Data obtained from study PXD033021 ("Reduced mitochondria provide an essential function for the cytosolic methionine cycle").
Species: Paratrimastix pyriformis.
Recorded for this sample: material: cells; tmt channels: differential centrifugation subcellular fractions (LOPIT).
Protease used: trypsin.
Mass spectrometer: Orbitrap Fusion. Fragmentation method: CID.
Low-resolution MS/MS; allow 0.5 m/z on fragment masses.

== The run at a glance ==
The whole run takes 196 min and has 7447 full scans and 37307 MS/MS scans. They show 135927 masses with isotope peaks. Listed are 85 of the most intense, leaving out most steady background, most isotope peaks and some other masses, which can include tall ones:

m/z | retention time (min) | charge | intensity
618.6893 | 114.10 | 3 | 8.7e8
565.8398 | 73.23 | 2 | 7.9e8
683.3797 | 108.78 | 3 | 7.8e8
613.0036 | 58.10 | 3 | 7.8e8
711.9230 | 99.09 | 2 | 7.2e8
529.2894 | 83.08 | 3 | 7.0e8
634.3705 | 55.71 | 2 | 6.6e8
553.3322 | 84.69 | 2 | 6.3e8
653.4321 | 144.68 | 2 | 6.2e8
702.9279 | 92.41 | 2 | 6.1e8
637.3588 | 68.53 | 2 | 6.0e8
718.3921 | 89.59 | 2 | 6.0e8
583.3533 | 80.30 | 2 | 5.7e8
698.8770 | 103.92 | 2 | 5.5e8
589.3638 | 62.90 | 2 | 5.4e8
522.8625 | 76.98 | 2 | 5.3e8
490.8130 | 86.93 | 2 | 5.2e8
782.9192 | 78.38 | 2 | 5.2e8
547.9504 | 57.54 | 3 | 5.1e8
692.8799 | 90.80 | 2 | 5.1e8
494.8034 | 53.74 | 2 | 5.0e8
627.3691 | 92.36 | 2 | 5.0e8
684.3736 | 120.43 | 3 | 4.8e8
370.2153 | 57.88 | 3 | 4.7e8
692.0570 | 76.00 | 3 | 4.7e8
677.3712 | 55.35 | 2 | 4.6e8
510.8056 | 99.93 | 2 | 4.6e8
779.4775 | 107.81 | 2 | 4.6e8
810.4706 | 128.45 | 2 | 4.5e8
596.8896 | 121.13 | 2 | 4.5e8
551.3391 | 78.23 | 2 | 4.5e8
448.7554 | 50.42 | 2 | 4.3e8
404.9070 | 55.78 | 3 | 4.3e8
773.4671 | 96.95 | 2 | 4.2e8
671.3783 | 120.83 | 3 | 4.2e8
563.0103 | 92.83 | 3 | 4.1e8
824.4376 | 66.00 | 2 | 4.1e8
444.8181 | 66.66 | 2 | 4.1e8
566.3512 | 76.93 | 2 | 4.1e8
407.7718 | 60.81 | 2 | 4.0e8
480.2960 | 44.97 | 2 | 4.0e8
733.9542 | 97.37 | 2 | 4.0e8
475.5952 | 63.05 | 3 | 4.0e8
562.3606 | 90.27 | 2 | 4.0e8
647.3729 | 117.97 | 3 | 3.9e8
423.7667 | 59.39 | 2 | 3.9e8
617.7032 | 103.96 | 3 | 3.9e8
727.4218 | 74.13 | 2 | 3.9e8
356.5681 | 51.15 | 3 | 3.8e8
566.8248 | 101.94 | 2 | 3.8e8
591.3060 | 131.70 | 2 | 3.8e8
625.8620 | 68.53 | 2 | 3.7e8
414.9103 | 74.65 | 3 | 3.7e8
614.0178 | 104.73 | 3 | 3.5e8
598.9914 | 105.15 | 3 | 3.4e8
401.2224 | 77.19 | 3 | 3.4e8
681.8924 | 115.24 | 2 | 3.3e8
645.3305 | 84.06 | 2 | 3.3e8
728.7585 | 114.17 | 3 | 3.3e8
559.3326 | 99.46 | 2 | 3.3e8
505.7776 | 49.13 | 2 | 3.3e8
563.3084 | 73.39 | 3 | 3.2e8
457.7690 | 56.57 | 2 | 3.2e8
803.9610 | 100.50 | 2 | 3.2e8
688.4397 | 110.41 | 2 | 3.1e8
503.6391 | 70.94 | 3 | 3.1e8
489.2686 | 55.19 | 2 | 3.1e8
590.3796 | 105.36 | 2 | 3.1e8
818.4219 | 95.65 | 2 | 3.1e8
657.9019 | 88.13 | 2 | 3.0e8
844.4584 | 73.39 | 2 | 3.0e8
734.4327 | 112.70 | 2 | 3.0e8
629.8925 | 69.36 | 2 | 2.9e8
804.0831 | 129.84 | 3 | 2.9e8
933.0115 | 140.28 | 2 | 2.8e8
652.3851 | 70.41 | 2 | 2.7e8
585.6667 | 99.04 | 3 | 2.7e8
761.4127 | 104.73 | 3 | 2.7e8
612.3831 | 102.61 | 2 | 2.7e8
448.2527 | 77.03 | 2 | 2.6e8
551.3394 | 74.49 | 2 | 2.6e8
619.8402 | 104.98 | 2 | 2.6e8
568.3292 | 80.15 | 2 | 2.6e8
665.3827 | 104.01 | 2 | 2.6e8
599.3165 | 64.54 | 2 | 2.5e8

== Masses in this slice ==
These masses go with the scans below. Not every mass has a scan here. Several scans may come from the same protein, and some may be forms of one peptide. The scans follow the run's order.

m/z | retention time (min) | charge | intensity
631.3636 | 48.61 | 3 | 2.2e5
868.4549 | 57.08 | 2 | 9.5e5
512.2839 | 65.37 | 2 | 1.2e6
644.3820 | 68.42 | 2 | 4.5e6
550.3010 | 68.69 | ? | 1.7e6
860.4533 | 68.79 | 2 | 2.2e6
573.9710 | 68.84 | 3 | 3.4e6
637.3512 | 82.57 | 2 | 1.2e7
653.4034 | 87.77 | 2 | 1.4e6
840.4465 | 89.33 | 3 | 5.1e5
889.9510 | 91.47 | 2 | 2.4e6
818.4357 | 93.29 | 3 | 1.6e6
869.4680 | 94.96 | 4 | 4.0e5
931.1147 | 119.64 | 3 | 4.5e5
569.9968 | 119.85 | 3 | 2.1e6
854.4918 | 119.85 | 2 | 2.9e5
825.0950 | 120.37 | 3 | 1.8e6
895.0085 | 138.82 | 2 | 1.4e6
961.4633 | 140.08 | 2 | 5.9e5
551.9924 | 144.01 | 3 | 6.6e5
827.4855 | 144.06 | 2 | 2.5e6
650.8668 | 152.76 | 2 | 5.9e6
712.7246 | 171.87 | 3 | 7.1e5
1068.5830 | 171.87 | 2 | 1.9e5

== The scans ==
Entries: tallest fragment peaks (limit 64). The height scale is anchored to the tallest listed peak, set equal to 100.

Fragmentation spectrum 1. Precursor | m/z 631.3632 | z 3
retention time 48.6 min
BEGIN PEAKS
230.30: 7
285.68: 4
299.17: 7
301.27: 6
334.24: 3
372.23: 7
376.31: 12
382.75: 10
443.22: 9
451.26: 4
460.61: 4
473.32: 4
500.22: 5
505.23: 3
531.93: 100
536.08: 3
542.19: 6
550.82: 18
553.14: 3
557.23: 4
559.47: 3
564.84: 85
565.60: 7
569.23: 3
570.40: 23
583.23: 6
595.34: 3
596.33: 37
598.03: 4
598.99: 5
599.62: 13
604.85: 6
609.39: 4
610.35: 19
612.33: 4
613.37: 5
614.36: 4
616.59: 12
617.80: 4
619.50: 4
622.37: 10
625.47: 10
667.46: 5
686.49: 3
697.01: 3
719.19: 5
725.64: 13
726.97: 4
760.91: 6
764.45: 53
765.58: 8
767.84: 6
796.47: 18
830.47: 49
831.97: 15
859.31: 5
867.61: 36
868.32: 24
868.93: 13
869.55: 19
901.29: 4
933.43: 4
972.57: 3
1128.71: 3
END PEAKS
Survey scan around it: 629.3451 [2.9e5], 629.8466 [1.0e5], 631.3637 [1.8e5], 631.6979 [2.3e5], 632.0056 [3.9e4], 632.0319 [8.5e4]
Annotated peaks: 376.31 -> y(1) +K(+229.16), 473.32 -> y(2) +P, 570.40 -> y(3) +P, 285.68 -> y(3)²⁺, 667.46 -> y(4) +P, 334.24 -> y(4)²⁺, 764.45 -> y(5) +P, 382.75 -> y(5)²⁺, 531.93 -> y(8)²⁺ +AAR, 697.01 -> y(12)²⁺, 725.64 -> y(13)²⁺ +G, 760.91 -> y(14)²⁺ +A, 796.47 -> y(15)²⁺ +A, 301.27 -> b(1) +(+229.16)-A, 372.23 -> b(2) +A, 443.22 -> b(3) +A, 500.22 -> b(4) +G, 830.47 -> b(8), 451.26 -> b(9)²⁺ +A, 972.57 -> b(10) +A, 1128.71 -> b(11) +R, 564.84 -> b(11)²⁺, 613.37 -> b(12)²⁺ +P, 625.47 -> precursor-H2O³⁺, 765.58 -> y(5) iso1
Peptide candidates:
1. (+229.16)-AAAGGTGDAARPPPPK(+229.16), probability 99%
Source protein: Nucleolar protein of 40 kDa (PAPYR_7831, A0ABQ8UBZ8)

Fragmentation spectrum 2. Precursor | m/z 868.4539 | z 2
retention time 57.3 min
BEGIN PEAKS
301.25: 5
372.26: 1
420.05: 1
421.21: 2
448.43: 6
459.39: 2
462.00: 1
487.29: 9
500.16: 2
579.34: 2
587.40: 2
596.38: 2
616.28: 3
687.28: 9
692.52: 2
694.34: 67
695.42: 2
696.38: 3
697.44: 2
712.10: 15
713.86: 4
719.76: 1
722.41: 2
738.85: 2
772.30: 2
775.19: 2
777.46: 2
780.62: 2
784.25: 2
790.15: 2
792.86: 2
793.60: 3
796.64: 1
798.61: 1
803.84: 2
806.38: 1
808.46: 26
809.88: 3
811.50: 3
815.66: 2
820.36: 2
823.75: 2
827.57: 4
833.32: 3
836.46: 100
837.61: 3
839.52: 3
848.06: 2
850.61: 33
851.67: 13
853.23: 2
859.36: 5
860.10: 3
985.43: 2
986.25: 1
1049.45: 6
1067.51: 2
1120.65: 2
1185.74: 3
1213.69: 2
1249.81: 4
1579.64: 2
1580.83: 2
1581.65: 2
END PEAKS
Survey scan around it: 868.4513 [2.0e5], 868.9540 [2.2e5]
Annotated peaks: 1049.45 -> y(8), 1120.65 -> y(9) +A, 1249.81 -> y(10) +E, 301.25 -> b(1) +(+229.16)-A, 487.29 -> b(3) +AD, 616.28 -> b(4) +E, 687.28 -> b(5) +A, 784.25 -> b(6) +P, 859.36 -> precursor-H2O²⁺
Peptide candidates:
1. (+229.16)-AADEAPETAGAM(+15.99)K(+229.16), probability 90%
Source protein: Coatomer subunit beta (PAPYR_2611, A0ABQ8US33)

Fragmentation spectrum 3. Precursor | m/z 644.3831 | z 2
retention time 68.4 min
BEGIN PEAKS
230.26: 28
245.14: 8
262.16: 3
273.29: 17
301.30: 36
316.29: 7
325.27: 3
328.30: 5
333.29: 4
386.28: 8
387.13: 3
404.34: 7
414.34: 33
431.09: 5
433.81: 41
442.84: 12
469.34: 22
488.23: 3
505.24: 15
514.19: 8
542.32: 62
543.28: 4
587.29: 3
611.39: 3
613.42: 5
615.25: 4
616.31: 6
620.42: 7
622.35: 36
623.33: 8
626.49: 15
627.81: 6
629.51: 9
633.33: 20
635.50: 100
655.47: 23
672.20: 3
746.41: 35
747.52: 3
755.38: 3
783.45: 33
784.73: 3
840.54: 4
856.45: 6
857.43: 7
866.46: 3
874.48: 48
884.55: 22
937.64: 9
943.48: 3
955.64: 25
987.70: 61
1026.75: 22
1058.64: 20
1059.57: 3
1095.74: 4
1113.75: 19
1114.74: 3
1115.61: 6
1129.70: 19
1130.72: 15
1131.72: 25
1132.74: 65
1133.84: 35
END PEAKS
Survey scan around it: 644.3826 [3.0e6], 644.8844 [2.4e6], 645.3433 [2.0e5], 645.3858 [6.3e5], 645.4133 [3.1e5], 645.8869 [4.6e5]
Annotated peaks: 262.16 -> y(2) +SR, 333.29 -> y(3) +A, 404.34 -> y(4) +A, 505.24 -> y(5) +T, 633.33 -> y(6) +Q, 746.41 -> y(7) +L, 874.48 -> y(8) +Q, 987.70 -> y(9) +L, 301.30 -> b(1) +(+229.16)-A, 414.34 -> b(2) +L, 542.32 -> b(3) +Q, 655.47 -> b(4) +L, 783.45 -> b(5) +Q, 884.55 -> b(6) +T, 955.64 -> b(7) +A, 1026.75 -> b(8) +A, 1113.75 -> b(9) +S, 245.14 -> y(2)-NH3, 316.29 -> y(3)-NH3, 488.23 -> y(5)-NH3, 616.31 -> y(6)-NH3, 856.45 -> y(8)-H2O, 857.43 -> y(8)-NH3, 937.64 -> b(7)-H2O, 1095.74 -> b(9)-H2O, 273.29 -> a(1), 386.28 -> a(2) or y(4)-H2O, 635.50 -> precursor-H2O²⁺, 543.28 -> b(3) iso1, 747.52 -> y(7) iso1, 1114.74 -> b(9) iso1
Peptide candidates:
1. (+229.16)-ALQLQTAASR, probability 99%
Source protein: Coatomer subunit beta (PAPYR_2611, A0ABQ8US33)

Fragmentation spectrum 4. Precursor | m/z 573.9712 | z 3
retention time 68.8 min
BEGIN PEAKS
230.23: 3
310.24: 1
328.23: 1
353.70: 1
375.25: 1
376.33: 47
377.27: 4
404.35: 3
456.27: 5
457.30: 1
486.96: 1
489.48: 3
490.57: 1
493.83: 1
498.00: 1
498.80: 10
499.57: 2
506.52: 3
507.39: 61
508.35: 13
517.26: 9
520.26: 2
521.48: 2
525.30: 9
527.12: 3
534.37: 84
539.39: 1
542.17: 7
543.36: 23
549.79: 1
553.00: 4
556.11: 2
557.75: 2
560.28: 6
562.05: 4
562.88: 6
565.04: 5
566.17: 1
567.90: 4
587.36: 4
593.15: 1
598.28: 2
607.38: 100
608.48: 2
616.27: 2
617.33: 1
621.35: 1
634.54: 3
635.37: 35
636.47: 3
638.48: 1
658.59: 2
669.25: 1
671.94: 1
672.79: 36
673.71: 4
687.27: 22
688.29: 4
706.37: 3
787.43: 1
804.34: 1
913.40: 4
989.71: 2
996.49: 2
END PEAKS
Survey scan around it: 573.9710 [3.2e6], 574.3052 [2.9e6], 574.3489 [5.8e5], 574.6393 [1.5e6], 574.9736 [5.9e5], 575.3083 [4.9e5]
Annotated peaks: 376.33 -> y(1) +K(+229.16), 507.39 -> y(2) +M, 635.37 -> y(4) +GA, 706.37 -> y(5) +A, 404.35 -> y(6)²⁺ +T, 517.26 -> y(8)²⁺ +PE, 553.00 -> y(9)²⁺ +A, 687.27 -> b(5), 913.40 -> b(7) +PE, 543.36 -> b(9)²⁺ +TA, 607.38 -> b(11)²⁺ +GA, 672.79 -> b(12)²⁺ +M, 560.28 -> y(3)-H2O, 498.80 -> b(8)-H2O²⁺, 534.37 -> b(9)-H2O²⁺, 562.88 -> b(10)-H2O²⁺, 377.27 -> y(1) iso1, 508.35 -> y(2) iso1, 636.47 -> y(4) iso1, 688.29 -> b(5) iso1
Peptide candidates:
1. (+229.16)-AADEAPETAGAMK(+229.16), probability 99%
Source protein: Coatomer subunit beta (PAPYR_2611, A0ABQ8US33)

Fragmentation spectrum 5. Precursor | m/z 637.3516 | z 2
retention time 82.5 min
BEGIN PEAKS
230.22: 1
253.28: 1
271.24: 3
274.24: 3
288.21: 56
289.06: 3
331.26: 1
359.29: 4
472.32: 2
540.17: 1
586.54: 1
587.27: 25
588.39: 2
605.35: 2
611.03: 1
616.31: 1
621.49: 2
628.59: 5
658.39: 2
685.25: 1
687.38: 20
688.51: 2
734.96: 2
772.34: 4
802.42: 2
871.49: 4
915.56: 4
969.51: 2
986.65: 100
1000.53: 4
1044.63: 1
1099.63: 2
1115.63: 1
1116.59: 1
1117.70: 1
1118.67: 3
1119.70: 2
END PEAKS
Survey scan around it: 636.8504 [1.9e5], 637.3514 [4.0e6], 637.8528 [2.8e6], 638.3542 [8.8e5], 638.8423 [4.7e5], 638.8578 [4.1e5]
Annotated peaks: 288.21 -> y(2) +LR, 687.38 -> y(6), 802.42 -> y(7) +D, 915.56 -> y(8) +L, 359.29 -> b(1) +(+229.16)-E, 472.32 -> b(2) +L, 587.27 -> b(3) +D, 658.39 -> b(4) +A, 772.34 -> b(5) +N, 871.49 -> b(6) +V, 986.65 -> b(7) +D, 1099.63 -> b(8) +L, 271.24 -> y(2)-NH3, 331.26 -> a(1), 628.59 -> precursor-H2O²⁺, 588.39 -> b(3) iso1, 688.51 -> y(6) iso1
Peptide candidates:
1. (+229.16)-ELDANVDLR, probability 99%
Source protein: Coatomer subunit beta (PAPYR_2611, A0ABQ8US33)

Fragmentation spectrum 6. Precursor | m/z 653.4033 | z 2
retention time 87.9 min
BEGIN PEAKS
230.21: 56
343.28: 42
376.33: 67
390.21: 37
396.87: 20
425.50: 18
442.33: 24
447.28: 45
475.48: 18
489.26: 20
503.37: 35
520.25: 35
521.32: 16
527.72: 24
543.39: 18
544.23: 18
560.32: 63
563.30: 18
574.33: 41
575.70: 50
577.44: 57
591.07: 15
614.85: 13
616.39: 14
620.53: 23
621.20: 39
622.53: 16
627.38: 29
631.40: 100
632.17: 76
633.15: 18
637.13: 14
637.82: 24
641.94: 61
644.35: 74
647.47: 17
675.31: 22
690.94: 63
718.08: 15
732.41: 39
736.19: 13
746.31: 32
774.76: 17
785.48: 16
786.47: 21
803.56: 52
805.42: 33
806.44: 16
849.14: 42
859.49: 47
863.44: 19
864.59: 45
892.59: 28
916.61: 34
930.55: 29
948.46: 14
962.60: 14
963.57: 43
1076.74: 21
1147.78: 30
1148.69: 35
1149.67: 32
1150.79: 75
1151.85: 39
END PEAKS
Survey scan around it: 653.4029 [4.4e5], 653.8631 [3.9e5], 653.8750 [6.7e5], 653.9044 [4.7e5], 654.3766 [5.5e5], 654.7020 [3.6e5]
Annotated peaks: 376.33 -> y(1) +K(+229.16), 447.28 -> y(2) +A, 560.32 -> y(3) +L, 631.40 -> y(4) +A, 732.41 -> y(5) +T, 803.56 -> y(6) +A, 916.61 -> y(7) +L, 390.21 -> b(1) +(+229.16)-C(+57.02), 503.37 -> b(2) +L, 574.33 -> b(3) +A, 675.31 -> b(4) +T, 746.31 -> b(5) +A, 859.49 -> b(6) +L, 930.55 -> b(7) +A, 543.39 -> y(3)-NH3, 785.48 -> y(6)-H2O, 786.47 -> y(6)-NH3, 644.35 -> precursor-H2O²⁺
Peptide candidates:
1. (+229.16)-C(+57.02)LATALAK(+229.16), probability 99%
Source protein: Coatomer subunit beta (PAPYR_2611, A0ABQ8US33)

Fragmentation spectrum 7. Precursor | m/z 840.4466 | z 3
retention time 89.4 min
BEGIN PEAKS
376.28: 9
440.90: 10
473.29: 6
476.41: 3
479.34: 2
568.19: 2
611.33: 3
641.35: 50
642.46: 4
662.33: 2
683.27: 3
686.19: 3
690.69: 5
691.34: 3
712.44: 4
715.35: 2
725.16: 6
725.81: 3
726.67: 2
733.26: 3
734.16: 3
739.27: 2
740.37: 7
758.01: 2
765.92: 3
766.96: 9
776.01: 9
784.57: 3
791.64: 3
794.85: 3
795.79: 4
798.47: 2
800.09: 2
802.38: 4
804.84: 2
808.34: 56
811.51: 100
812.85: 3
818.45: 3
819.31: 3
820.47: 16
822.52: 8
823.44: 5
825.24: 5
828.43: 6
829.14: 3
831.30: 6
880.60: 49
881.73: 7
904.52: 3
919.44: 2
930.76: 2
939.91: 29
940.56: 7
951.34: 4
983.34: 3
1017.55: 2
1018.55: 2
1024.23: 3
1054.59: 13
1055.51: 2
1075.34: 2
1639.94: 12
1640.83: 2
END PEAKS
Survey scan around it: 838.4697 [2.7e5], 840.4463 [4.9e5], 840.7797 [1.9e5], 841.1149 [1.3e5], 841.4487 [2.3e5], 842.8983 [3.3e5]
Annotated peaks: 376.28 -> y(1) +K(+229.16), 473.29 -> y(2) +P, 641.35 -> y(4) +PA, 712.44 -> y(5) +A, 880.60 -> y(7) +PA, 440.90 -> y(7)²⁺, 476.41 -> y(8)²⁺ +A, 983.34 -> b(7), 1054.59 -> b(8) +A, 1639.94 -> b(14), 904.52 -> b(16)²⁺ +PA, 939.91 -> b(17)²⁺ +A, 1024.23 -> b(19)²⁺ +PA, 715.35 -> b(5)-H2O, 802.38 -> b(6)-H2O, 776.01 -> b(13)-H2O²⁺, 811.51 -> b(14)-H2O²⁺, 820.47 -> b(6) or b(14)²⁺, 642.46 -> y(4) iso1, 881.73 -> y(7) iso1, 1055.51 -> b(8) iso1, 1640.83 -> b(14) iso1
Peptide candidates:
1. (+229.16)-IM(+15.99)ADGSYAPQTSTAPAAPAPK(+229.16), probability 99%
Source protein: Coatomer subunit beta (PAPYR_2611, A0ABQ8US33)

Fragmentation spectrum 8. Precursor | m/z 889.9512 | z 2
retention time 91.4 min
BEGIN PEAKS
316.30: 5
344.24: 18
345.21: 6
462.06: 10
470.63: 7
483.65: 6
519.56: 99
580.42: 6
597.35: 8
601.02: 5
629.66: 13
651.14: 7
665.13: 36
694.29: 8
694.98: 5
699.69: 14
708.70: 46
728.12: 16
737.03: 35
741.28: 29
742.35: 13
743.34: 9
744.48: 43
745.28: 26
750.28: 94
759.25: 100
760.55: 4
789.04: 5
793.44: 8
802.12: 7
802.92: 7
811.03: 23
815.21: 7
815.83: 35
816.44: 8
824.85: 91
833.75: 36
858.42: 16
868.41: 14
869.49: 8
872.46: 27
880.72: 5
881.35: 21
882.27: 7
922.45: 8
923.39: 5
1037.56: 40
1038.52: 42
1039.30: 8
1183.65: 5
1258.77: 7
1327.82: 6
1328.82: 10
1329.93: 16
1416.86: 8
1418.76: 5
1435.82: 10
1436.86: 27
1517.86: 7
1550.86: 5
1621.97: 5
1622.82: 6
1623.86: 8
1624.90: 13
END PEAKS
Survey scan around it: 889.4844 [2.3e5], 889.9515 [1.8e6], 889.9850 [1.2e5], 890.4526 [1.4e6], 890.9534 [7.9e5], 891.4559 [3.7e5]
Annotated peaks: 1435.82 -> y(13), 344.24 -> b(1) +(+229.16)-N, 597.35 -> b(3) +PR, 694.29 -> b(4) +P, 793.44 -> b(5) +V, 922.45 -> b(6) +E, 1037.56 -> b(7) +D, 519.56 -> b(7)²⁺, 629.66 -> b(9)²⁺ +YG, 1328.82 -> b(10) +A, 665.13 -> b(10)²⁺, 708.70 -> b(11)²⁺ +S, 759.25 -> b(12)²⁺ +T, 824.85 -> b(13)²⁺ +M, 1418.76 -> y(13)-NH3, 580.42 -> b(3)-NH3, 1183.65 -> b(8)-NH3, 316.30 -> a(1), 923.39 -> b(6) iso1
Peptide candidates:
1. (+229.16)-NPRPVEDYGASTML, probability 99%
Source protein: Proteasome activator protein (PAPYR_2573, A0ABQ8UU96)

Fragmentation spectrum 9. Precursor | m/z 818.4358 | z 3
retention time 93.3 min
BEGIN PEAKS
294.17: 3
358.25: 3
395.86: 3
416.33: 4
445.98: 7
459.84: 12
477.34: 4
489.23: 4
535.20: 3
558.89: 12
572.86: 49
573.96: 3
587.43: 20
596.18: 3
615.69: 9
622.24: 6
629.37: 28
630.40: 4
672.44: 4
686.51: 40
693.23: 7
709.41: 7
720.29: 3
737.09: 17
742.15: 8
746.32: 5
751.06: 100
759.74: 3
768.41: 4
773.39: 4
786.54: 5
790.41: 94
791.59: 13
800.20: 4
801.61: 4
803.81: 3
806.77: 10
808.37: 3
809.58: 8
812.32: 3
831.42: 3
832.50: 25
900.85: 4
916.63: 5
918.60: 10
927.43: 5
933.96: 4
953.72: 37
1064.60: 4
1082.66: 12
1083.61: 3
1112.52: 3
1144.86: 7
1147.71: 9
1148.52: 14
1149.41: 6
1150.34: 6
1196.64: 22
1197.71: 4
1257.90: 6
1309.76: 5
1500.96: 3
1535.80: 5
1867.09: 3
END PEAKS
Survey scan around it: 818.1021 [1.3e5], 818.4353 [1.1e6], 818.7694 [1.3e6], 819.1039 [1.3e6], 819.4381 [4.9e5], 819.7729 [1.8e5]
Annotated peaks: 535.20 -> y(4), 622.24 -> y(5) +S, 693.23 -> y(6) +A, 790.41 -> y(7) +P, 395.86 -> y(7)²⁺, 953.72 -> y(8) +Y, 477.34 -> y(8)²⁺, 1082.66 -> y(9) +E, 1196.64 -> y(10) +N, 1309.76 -> y(11) +I, 1535.80 -> y(13) +PE, 768.41 -> y(13)²⁺, 1867.09 -> y(16) +PFS, 933.96 -> y(16)²⁺, 587.43 -> b(1) +(+229.16)-K(+229.16), 831.42 -> b(3) +PF, 416.33 -> b(3)²⁺, 918.60 -> b(4) +S, 459.84 -> b(4)²⁺, 1144.86 -> b(6) +PE, 572.86 -> b(6)²⁺, 1257.90 -> b(7) +I, 629.37 -> b(7)²⁺, 686.51 -> b(8)²⁺ +N, 1500.96 -> b(9) +E, 751.06 -> b(9)²⁺, 832.50 -> b(10)²⁺ +Y, 916.63 -> b(12)²⁺ +PA, 773.39 -> y(7)-NH3, 1064.60 -> y(9)-H2O, 742.15 -> b(9)-H2O²⁺, 791.59 -> y(7) iso1, 1083.61 -> y(9) iso1, 1197.71 -> y(10) iso1
Peptide candidates:
1. (+229.16)-K(+229.16)PFSPEINEYPASMTQR, probability 99%
Source protein: Nucleolar protein of 40 kDa (PAPYR_7831, A0ABQ8UBZ8)

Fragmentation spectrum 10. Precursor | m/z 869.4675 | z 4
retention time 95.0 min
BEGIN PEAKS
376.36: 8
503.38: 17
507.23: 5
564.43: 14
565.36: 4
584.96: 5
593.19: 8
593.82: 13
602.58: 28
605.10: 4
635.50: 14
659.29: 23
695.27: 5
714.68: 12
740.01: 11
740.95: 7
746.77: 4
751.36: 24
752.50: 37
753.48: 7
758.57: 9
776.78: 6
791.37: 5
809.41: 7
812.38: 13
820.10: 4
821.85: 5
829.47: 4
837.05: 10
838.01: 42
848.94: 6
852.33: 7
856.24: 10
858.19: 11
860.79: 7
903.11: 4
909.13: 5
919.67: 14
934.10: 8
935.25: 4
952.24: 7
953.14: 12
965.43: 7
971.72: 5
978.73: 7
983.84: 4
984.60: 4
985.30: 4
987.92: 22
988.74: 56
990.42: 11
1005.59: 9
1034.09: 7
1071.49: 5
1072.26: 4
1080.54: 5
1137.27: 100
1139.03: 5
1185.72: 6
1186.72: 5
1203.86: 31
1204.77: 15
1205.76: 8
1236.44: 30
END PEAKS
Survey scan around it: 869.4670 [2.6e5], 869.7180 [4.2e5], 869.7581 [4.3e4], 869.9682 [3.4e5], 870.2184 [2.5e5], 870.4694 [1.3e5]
Annotated peaks: 376.36 -> y(1) +K(+229.16), 564.43 -> y(3) +GM, 752.50 -> y(5) +ST, 809.41 -> y(6) +G, 1005.59 -> y(8) +PV, 503.38 -> y(8)²⁺, 1203.86 -> y(10) +PT, 602.58 -> y(10)²⁺, 659.29 -> y(11)²⁺ +I, 751.36 -> y(13)²⁺ +PS, 740.01 -> b(14)²⁺, 987.92 -> b(20)²⁺, 978.73 -> b(9)-H2O, 565.36 -> y(3) iso1, 753.48 -> y(5) iso1, 1204.77 -> y(10) iso1
Peptide candidates:
1. (+229.16)-RATGAAAPAPDQAAPAEGAAPSIPTPVGSTGMK(+229.16), probability 90%
Source protein: Ribosome production factor 2 homolog (PAPYR_3251, A0ABQ8UQP0)

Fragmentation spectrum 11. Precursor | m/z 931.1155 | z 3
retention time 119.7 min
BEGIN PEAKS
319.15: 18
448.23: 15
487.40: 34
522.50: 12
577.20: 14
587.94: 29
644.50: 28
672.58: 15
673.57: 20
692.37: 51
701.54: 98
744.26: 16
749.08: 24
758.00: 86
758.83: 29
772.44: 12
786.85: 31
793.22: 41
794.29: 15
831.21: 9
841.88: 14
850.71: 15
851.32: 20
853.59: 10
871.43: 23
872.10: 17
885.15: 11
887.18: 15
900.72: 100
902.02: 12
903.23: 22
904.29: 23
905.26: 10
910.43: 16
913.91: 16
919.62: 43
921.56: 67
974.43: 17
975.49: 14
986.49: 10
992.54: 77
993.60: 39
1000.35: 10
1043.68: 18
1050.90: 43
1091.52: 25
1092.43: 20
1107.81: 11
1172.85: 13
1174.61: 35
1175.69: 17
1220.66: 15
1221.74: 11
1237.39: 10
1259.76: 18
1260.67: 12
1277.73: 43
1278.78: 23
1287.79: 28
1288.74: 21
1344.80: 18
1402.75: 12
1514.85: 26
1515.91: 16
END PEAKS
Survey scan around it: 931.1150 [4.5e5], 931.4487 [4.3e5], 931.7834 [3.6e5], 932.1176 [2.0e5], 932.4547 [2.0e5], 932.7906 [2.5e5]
Annotated peaks: 319.15 -> y(3) +GSR, 448.23 -> y(4) +E, 577.20 -> y(5) +E, 692.37 -> y(6) +D, 793.22 -> y(7) +T, 921.56 -> y(8) +Q, 992.54 -> y(9) +A, 1091.52 -> y(10) +V, 1220.66 -> y(11) +E, 1277.73 -> y(12) +G, 487.40 -> b(2) +(+229.16)-EQ, 772.44 -> b(5) +PST, 871.43 -> b(6) +V, 986.49 -> b(7) +D, 1043.68 -> b(8) +G, 1174.61 -> b(9) +M, 1287.79 -> b(10) +L, 1344.80 -> b(11) +G, 701.54 -> b(12)²⁺ +G, 1514.85 -> b(13) +I, 758.00 -> b(13)²⁺, 786.85 -> b(14)²⁺ +G, 851.32 -> b(15)²⁺ +E, 900.72 -> b(16)²⁺ +V, 1000.35 -> b(18)²⁺ +AQ, 1050.90 -> b(19)²⁺ +T, 1172.85 -> b(21)²⁺ +DE, 1237.39 -> b(22)²⁺ +E, 974.43 -> y(9)-H2O, 853.59 -> b(6)-H2O, 749.08 -> b(13)-H2O²⁺, 1259.76 -> a(10) or y(12)-H2O, 794.29 -> y(7) iso1, 993.60 -> y(9) iso1, 1092.43 -> y(10) iso1, 1175.69 -> b(9) iso1, 1221.74 -> y(11) iso1, 1278.78 -> y(12) iso1, 1288.74 -> b(10) iso1, 1515.91 -> b(13) iso1
Peptide candidates:
1. (+229.16)-EQPSTVDGMLGGIGEVAQTDEEGSR, probability 99%
Source protein: Alpha N-terminal protein methyltransferase 1 (PAPYR_6192, A0ABQ8UMV6)

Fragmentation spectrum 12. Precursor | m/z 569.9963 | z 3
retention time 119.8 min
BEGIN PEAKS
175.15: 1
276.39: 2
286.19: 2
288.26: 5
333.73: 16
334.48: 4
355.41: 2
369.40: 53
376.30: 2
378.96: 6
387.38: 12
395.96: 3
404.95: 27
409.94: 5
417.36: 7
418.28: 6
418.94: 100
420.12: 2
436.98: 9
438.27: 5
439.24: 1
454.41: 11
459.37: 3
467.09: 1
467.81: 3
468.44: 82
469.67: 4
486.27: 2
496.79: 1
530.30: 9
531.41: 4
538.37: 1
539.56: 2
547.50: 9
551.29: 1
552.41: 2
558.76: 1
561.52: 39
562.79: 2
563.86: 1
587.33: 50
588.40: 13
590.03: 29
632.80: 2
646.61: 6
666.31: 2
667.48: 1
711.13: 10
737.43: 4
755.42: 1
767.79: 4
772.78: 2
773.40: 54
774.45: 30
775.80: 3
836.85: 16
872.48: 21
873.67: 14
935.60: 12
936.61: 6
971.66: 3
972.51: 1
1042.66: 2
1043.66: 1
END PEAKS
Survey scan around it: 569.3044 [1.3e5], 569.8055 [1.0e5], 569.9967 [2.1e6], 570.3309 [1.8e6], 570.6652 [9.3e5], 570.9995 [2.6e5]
Annotated peaks: 288.26 -> y(2) +LR, 417.36 -> y(3) +E, 530.30 -> y(4) +L, 587.33 -> y(5) +G, 773.40 -> y(6) +W, 387.38 -> y(6)²⁺, 872.48 -> y(7) +V, 436.98 -> y(7)²⁺, 971.66 -> y(8) +V, 438.27 -> b(2) +(+229.16)-AH, 666.31 -> b(4) +LD, 333.73 -> b(4)²⁺, 737.43 -> b(5) +A, 369.40 -> b(5)²⁺, 418.94 -> b(6)²⁺ +V, 935.60 -> b(7) +V, 468.44 -> b(7)²⁺, 561.52 -> b(8)²⁺ +W, 590.03 -> b(9)²⁺ +G, 646.61 -> b(10)²⁺ +L, 711.13 -> b(11)²⁺ +E, 459.37 -> b(7)-H2O²⁺, 552.41 -> b(8)-H2O²⁺, 439.24 -> b(2) iso1, 531.41 -> y(4) iso1, 588.40 -> y(5) iso1, 667.48 -> b(4) iso1, 774.45 -> y(6) iso1, 873.67 -> y(7) iso1, 936.61 -> b(7) iso1, 972.51 -> y(8) iso1
Peptide candidates:
1. (+229.16)-AHLDAVVWGLELR, probability 99%
Source protein: Proteasome activator protein (PAPYR_2573, A0ABQ8UU96)

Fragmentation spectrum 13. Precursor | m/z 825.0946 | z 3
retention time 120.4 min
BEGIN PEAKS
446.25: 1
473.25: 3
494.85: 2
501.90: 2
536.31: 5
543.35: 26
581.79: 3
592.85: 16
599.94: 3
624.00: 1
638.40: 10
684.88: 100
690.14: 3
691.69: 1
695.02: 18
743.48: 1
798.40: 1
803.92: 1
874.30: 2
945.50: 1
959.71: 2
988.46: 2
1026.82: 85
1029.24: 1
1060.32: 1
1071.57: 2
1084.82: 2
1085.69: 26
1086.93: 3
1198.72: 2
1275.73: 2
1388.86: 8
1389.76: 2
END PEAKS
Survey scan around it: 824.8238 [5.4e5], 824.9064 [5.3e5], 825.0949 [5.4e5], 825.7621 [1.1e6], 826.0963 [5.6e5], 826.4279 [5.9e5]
Annotated peaks: 536.31 -> y(2) +C(+57.02)K(+229.16), 494.85 -> y(6)²⁺, 1085.69 -> y(7) +P, 543.35 -> y(7)²⁺, 599.94 -> y(8)²⁺ +L, 473.25 -> b(7)²⁺, 581.79 -> b(9)²⁺ +GC(+57.02), 1275.73 -> b(10) +I, 638.40 -> b(10)²⁺, 1388.86 -> b(11) +L, 695.02 -> b(11)²⁺, 1389.76 -> b(11) iso1
Peptide candidates:
1. (+229.16)-STEDVLAGC(+57.02)ILPPPEEC(+57.02)K(+229.16), probability 90%
Source protein: Proteasome activator protein (PAPYR_2573, A0ABQ8UU96)

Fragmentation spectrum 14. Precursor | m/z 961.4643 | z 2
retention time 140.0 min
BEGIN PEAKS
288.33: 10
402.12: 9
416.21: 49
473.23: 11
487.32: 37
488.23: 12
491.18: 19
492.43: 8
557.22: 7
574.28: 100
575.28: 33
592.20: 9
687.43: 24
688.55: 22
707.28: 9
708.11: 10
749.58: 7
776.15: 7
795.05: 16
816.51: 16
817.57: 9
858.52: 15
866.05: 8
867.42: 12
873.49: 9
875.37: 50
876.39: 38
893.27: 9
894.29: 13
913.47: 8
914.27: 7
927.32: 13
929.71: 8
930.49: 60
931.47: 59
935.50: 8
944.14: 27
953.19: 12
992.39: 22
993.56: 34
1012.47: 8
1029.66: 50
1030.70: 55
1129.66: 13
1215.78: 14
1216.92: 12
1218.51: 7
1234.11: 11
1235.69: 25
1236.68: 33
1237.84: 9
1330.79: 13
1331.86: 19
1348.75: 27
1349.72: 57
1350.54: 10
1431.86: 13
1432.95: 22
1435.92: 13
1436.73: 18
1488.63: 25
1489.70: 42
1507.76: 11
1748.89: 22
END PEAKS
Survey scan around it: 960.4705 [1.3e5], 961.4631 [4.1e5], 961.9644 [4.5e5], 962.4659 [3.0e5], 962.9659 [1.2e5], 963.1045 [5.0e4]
Annotated peaks: 288.33 -> y(2) +LR, 416.21 -> y(3) +Q, 487.32 -> y(4) +A, 574.28 -> y(5) +S, 687.43 -> y(6) +L, 816.51 -> y(7) +E, 930.49 -> y(8) +N, 1029.66 -> y(9) +V, 1215.78 -> y(11) +SV, 1330.79 -> y(12) +D, 1431.86 -> y(13) +T, 491.18 -> b(4), 592.20 -> b(5) +T, 707.28 -> b(6) +D, 893.27 -> b(8) +SV, 992.39 -> b(9) +V, 1235.69 -> b(11) +NE, 1348.75 -> b(12) +L, 557.22 -> y(5)-NH3, 913.47 -> y(8)-NH3, 1012.47 -> y(9)-NH3, 402.12 -> b(3)-H2O, 473.23 -> b(4)-H2O, 776.15 -> b(7)-H2O, 875.37 -> b(8)-H2O, 1218.51 -> b(11)-NH3, 1488.63 -> b(14)-H2O, 1489.70 -> b(14)-NH3, 488.23 -> y(4) iso1, 575.28 -> y(5) iso1, 817.57 -> y(7) iso1, 1216.92 -> y(11) iso1
Peptide candidates:
1. (+42.01)-M(+15.99)ETATDSVVNELSAQLR, probability 99%
Source protein: Ribosome production factor 2 homolog (PAPYR_3251, A0ABQ8UQP0)

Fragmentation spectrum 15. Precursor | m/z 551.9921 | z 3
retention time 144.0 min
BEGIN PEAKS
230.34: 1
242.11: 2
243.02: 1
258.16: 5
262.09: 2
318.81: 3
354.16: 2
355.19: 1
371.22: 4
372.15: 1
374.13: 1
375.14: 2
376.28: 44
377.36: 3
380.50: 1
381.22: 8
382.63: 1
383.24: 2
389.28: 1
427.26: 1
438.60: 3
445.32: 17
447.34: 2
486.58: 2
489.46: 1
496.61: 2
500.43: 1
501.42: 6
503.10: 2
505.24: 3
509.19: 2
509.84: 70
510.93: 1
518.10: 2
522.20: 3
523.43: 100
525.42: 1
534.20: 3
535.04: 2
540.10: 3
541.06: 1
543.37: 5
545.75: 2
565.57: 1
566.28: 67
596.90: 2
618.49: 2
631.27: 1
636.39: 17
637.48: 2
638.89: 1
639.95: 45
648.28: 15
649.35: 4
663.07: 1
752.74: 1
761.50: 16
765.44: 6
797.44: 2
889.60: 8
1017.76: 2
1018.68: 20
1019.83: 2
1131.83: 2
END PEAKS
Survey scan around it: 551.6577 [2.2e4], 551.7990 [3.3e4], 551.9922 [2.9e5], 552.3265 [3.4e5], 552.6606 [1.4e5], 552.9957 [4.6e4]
Annotated peaks: 376.28 -> y(1) +K(+229.16), 523.43 -> y(2) +F, 636.39 -> y(3) +L, 318.81 -> y(3)²⁺, 765.44 -> y(4) +E, 501.42 -> b(3) +(+229.16)-DGV, 648.28 -> b(4) +F, 761.50 -> b(5) +L, 381.22 -> b(5)²⁺, 889.60 -> b(6) +Q, 445.32 -> b(6)²⁺, 1018.68 -> b(7) +E, 509.84 -> b(7)²⁺, 1131.83 -> b(8) +L, 566.28 -> b(8)²⁺, 639.95 -> b(9)²⁺ +F, 377.36 -> y(1) iso1, 637.48 -> y(3) iso1, 649.35 -> b(4) iso1, 1019.83 -> b(7) iso1
Peptide candidates:
1. (+229.16)-DGVFLQELFK(+229.16), probability 99%
Source protein: Suppressor of Mek1 (PAPYR_10055, A0ABQ8U9P0)

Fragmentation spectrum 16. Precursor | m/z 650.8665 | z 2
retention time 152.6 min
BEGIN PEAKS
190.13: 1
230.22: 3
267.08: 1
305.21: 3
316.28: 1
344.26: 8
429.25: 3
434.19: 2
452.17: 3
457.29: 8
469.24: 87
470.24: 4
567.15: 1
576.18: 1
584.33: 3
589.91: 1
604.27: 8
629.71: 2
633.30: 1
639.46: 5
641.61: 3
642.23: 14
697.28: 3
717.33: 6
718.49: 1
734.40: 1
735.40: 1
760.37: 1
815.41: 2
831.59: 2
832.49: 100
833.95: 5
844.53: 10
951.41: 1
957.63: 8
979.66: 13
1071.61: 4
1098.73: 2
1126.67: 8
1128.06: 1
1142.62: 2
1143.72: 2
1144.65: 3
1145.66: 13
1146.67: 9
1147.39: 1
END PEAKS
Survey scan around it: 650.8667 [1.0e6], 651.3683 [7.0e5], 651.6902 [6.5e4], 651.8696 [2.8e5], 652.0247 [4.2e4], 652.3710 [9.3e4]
Annotated peaks: 469.24 -> y(3) +FFR, 584.33 -> y(4) +D, 697.28 -> y(5) +L, 844.53 -> y(6) +F, 957.63 -> y(7) +L, 344.26 -> b(1) +(+229.16)-N, 457.29 -> b(2) +L, 604.27 -> b(3) +F, 717.33 -> b(4) +L, 832.49 -> b(5) +D, 979.66 -> b(6) +F, 1126.67 -> b(7) +F, 305.21 -> y(2)-NH3, 452.17 -> y(3)-NH3, 815.41 -> b(5)-NH3, 429.25 -> a(2), 642.23 -> precursor-H2O²⁺, 470.24 -> y(3) iso1, 718.49 -> b(4) iso1
Peptide candidates:
1. (+229.16)-NLFLDFFR, probability 99%
Source protein: Ribosome production factor 2 homolog (PAPYR_3251, A0ABQ8UQP0)

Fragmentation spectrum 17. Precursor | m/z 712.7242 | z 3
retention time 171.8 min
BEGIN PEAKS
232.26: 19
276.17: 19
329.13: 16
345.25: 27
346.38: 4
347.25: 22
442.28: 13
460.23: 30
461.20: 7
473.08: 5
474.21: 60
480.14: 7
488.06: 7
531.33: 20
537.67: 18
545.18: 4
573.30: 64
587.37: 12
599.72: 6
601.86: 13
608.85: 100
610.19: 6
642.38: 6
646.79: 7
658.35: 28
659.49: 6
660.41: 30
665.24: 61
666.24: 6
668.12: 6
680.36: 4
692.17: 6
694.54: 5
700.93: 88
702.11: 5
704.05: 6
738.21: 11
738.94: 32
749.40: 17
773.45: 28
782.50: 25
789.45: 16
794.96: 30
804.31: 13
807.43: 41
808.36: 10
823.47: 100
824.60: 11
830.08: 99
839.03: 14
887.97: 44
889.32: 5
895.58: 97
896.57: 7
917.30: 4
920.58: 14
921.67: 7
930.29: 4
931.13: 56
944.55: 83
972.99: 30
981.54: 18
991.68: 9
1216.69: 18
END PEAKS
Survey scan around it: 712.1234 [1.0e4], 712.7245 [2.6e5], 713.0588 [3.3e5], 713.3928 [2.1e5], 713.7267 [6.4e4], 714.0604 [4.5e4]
Annotated peaks: 276.17 -> y(2) +TR, 347.25 -> y(3) +A, 460.23 -> y(4) +L, 573.30 -> y(5) +L, 660.41 -> y(6) +S, 807.43 -> y(7) +F, 920.58 -> y(8) +L, 991.68 -> y(9) +A, 474.21 -> b(2) +(+229.16)-ML, 587.37 -> b(3) +I, 1216.69 -> b(9), 608.85 -> b(9)²⁺, 665.24 -> b(10)²⁺ +L, 738.94 -> b(11)²⁺ +F, 782.50 -> b(12)²⁺ +S, 839.03 -> b(13)²⁺ +L, 895.58 -> b(14)²⁺ +L, 931.13 -> b(15)²⁺ +A, 981.54 -> b(16)²⁺ +T, 329.13 -> y(3)-H2O, 442.28 -> y(4)-H2O, 642.38 -> y(6)-H2O, 789.45 -> y(7)-H2O, 599.72 -> b(9)-H2O²⁺, 773.45 -> b(12)-H2O²⁺, 830.08 -> b(13)-H2O²⁺, 972.99 -> b(16)-H2O²⁺ or b(16)-NH3²⁺, 461.20 -> y(4) iso1, 808.36 -> y(7) iso1, 921.67 -> y(8) iso1
Peptide candidates:
1. (+229.16)-MLIDQEDAALFSLLATR, probability 99%
Source protein: Suppressor of Mek1 (PAPYR_10055, A0ABQ8U9P0)

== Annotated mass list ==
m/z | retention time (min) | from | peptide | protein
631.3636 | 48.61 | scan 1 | (+229.16)-AAAGGTGDAARPPPPK(+229.16) | Nucleolar protein of 40 kDa (A0ABQ8UBZ8)
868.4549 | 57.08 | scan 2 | (+229.16)-AADEAPETAGAM(+15.99)K(+229.16) | Coatomer subunit beta (A0ABQ8US33)
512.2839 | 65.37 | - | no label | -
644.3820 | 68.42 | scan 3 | (+229.16)-ALQLQTAASR | Coatomer subunit beta (A0ABQ8US33)
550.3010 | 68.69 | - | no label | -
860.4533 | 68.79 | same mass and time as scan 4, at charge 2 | (+229.16)-AADEAPETAGAMK(+229.16) | Coatomer subunit beta (A0ABQ8US33)
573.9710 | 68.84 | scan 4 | (+229.16)-AADEAPETAGAMK(+229.16) | Coatomer subunit beta (A0ABQ8US33)
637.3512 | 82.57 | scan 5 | (+229.16)-ELDANVDLR | Coatomer subunit beta (A0ABQ8US33)
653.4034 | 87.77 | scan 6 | (+229.16)-C(+57.02)LATALAK(+229.16) | Coatomer subunit beta (A0ABQ8US33)
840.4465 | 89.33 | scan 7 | (+229.16)-IM(+15.99)ADGSYAPQTSTAPAAPAPK(+229.16) | Coatomer subunit beta (A0ABQ8US33)
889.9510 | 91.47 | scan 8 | (+229.16)-NPRPVEDYGASTML | Proteasome activator protein (A0ABQ8UU96)
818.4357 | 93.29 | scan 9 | (+229.16)-K(+229.16)PFSPEINEYPASMTQR | Nucleolar protein of 40 kDa (A0ABQ8UBZ8)
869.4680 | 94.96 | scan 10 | (+229.16)-RATGAAAPAPDQAAPAEGAAPSIPTPVGSTGMK(+229.16) | Ribosome production factor 2 homolog (A0ABQ8UQP0)
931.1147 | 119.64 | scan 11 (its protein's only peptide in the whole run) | (+229.16)-EQPSTVDGMLGGIGEVAQTDEEGSR | Alpha N-terminal protein methyltransferase 1 (A0ABQ8UMV6) (rests on one peptide)
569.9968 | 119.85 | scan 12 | (+229.16)-AHLDAVVWGLELR | Proteasome activator protein (A0ABQ8UU96)
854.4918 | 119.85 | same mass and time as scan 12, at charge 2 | (+229.16)-AHLDAVVWGLELR | Proteasome activator protein (A0ABQ8UU96)
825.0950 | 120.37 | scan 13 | (+229.16)-STEDVLAGC(+57.02)ILPPPEEC(+57.02)K(+229.16) | Proteasome activator protein (A0ABQ8UU96)
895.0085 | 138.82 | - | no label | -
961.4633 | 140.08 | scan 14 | (+42.01)-M(+15.99)ETATDSVVNELSAQLR | Ribosome production factor 2 homolog (A0ABQ8UQP0)
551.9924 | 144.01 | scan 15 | (+229.16)-DGVFLQELFK(+229.16) | Suppressor of Mek1 (A0ABQ8U9P0)
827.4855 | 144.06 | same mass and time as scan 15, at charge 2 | (+229.16)-DGVFLQELFK(+229.16) | Suppressor of Mek1 (A0ABQ8U9P0)
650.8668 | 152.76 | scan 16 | (+229.16)-NLFLDFFR | Ribosome production factor 2 homolog (A0ABQ8UQP0)
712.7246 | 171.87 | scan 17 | (+229.16)-MLIDQEDAALFSLLATR | Suppressor of Mek1 (A0ABQ8U9P0)
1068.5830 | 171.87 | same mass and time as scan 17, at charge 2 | (+229.16)-MLIDQEDAALFSLLATR | Suppressor of Mek1 (A0ABQ8U9P0)

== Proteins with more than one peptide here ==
- Scans 1 and 9: 2 peptides of Nucleolar protein of 40 kDa (PAPYR_7831, A0ABQ8UBZ8). These scans cover residues 12-27 and 440-456 of its 618 residues.
- Scans 2, 3, 4, 5, 6 and 7: 5 peptides of Coatomer subunit beta (PAPYR_2611, A0ABQ8US33). These scans cover residues 357-366, 528-557, 570-577 and 582-594 of its 1014 residues.
- Scans 8, 12 and 13: 3 peptides of Proteasome activator protein (PAPYR_2573, A0ABQ8UU96). These scans cover residues 70-87, 196-208 and 227-240 of its 240 residues.
- Scans 10, 14 and 16: 3 peptides of Ribosome production factor 2 homolog (PAPYR_3251, A0ABQ8UQP0). These scans cover residues 1-17, 172-179 and 216-248 of its 431 residues.
- Scans 15 and 17: 2 peptides of Suppressor of Mek1 (PAPYR_10055, A0ABQ8U9P0). These scans cover residues 605-614 and 699-715 of its 1116 residues.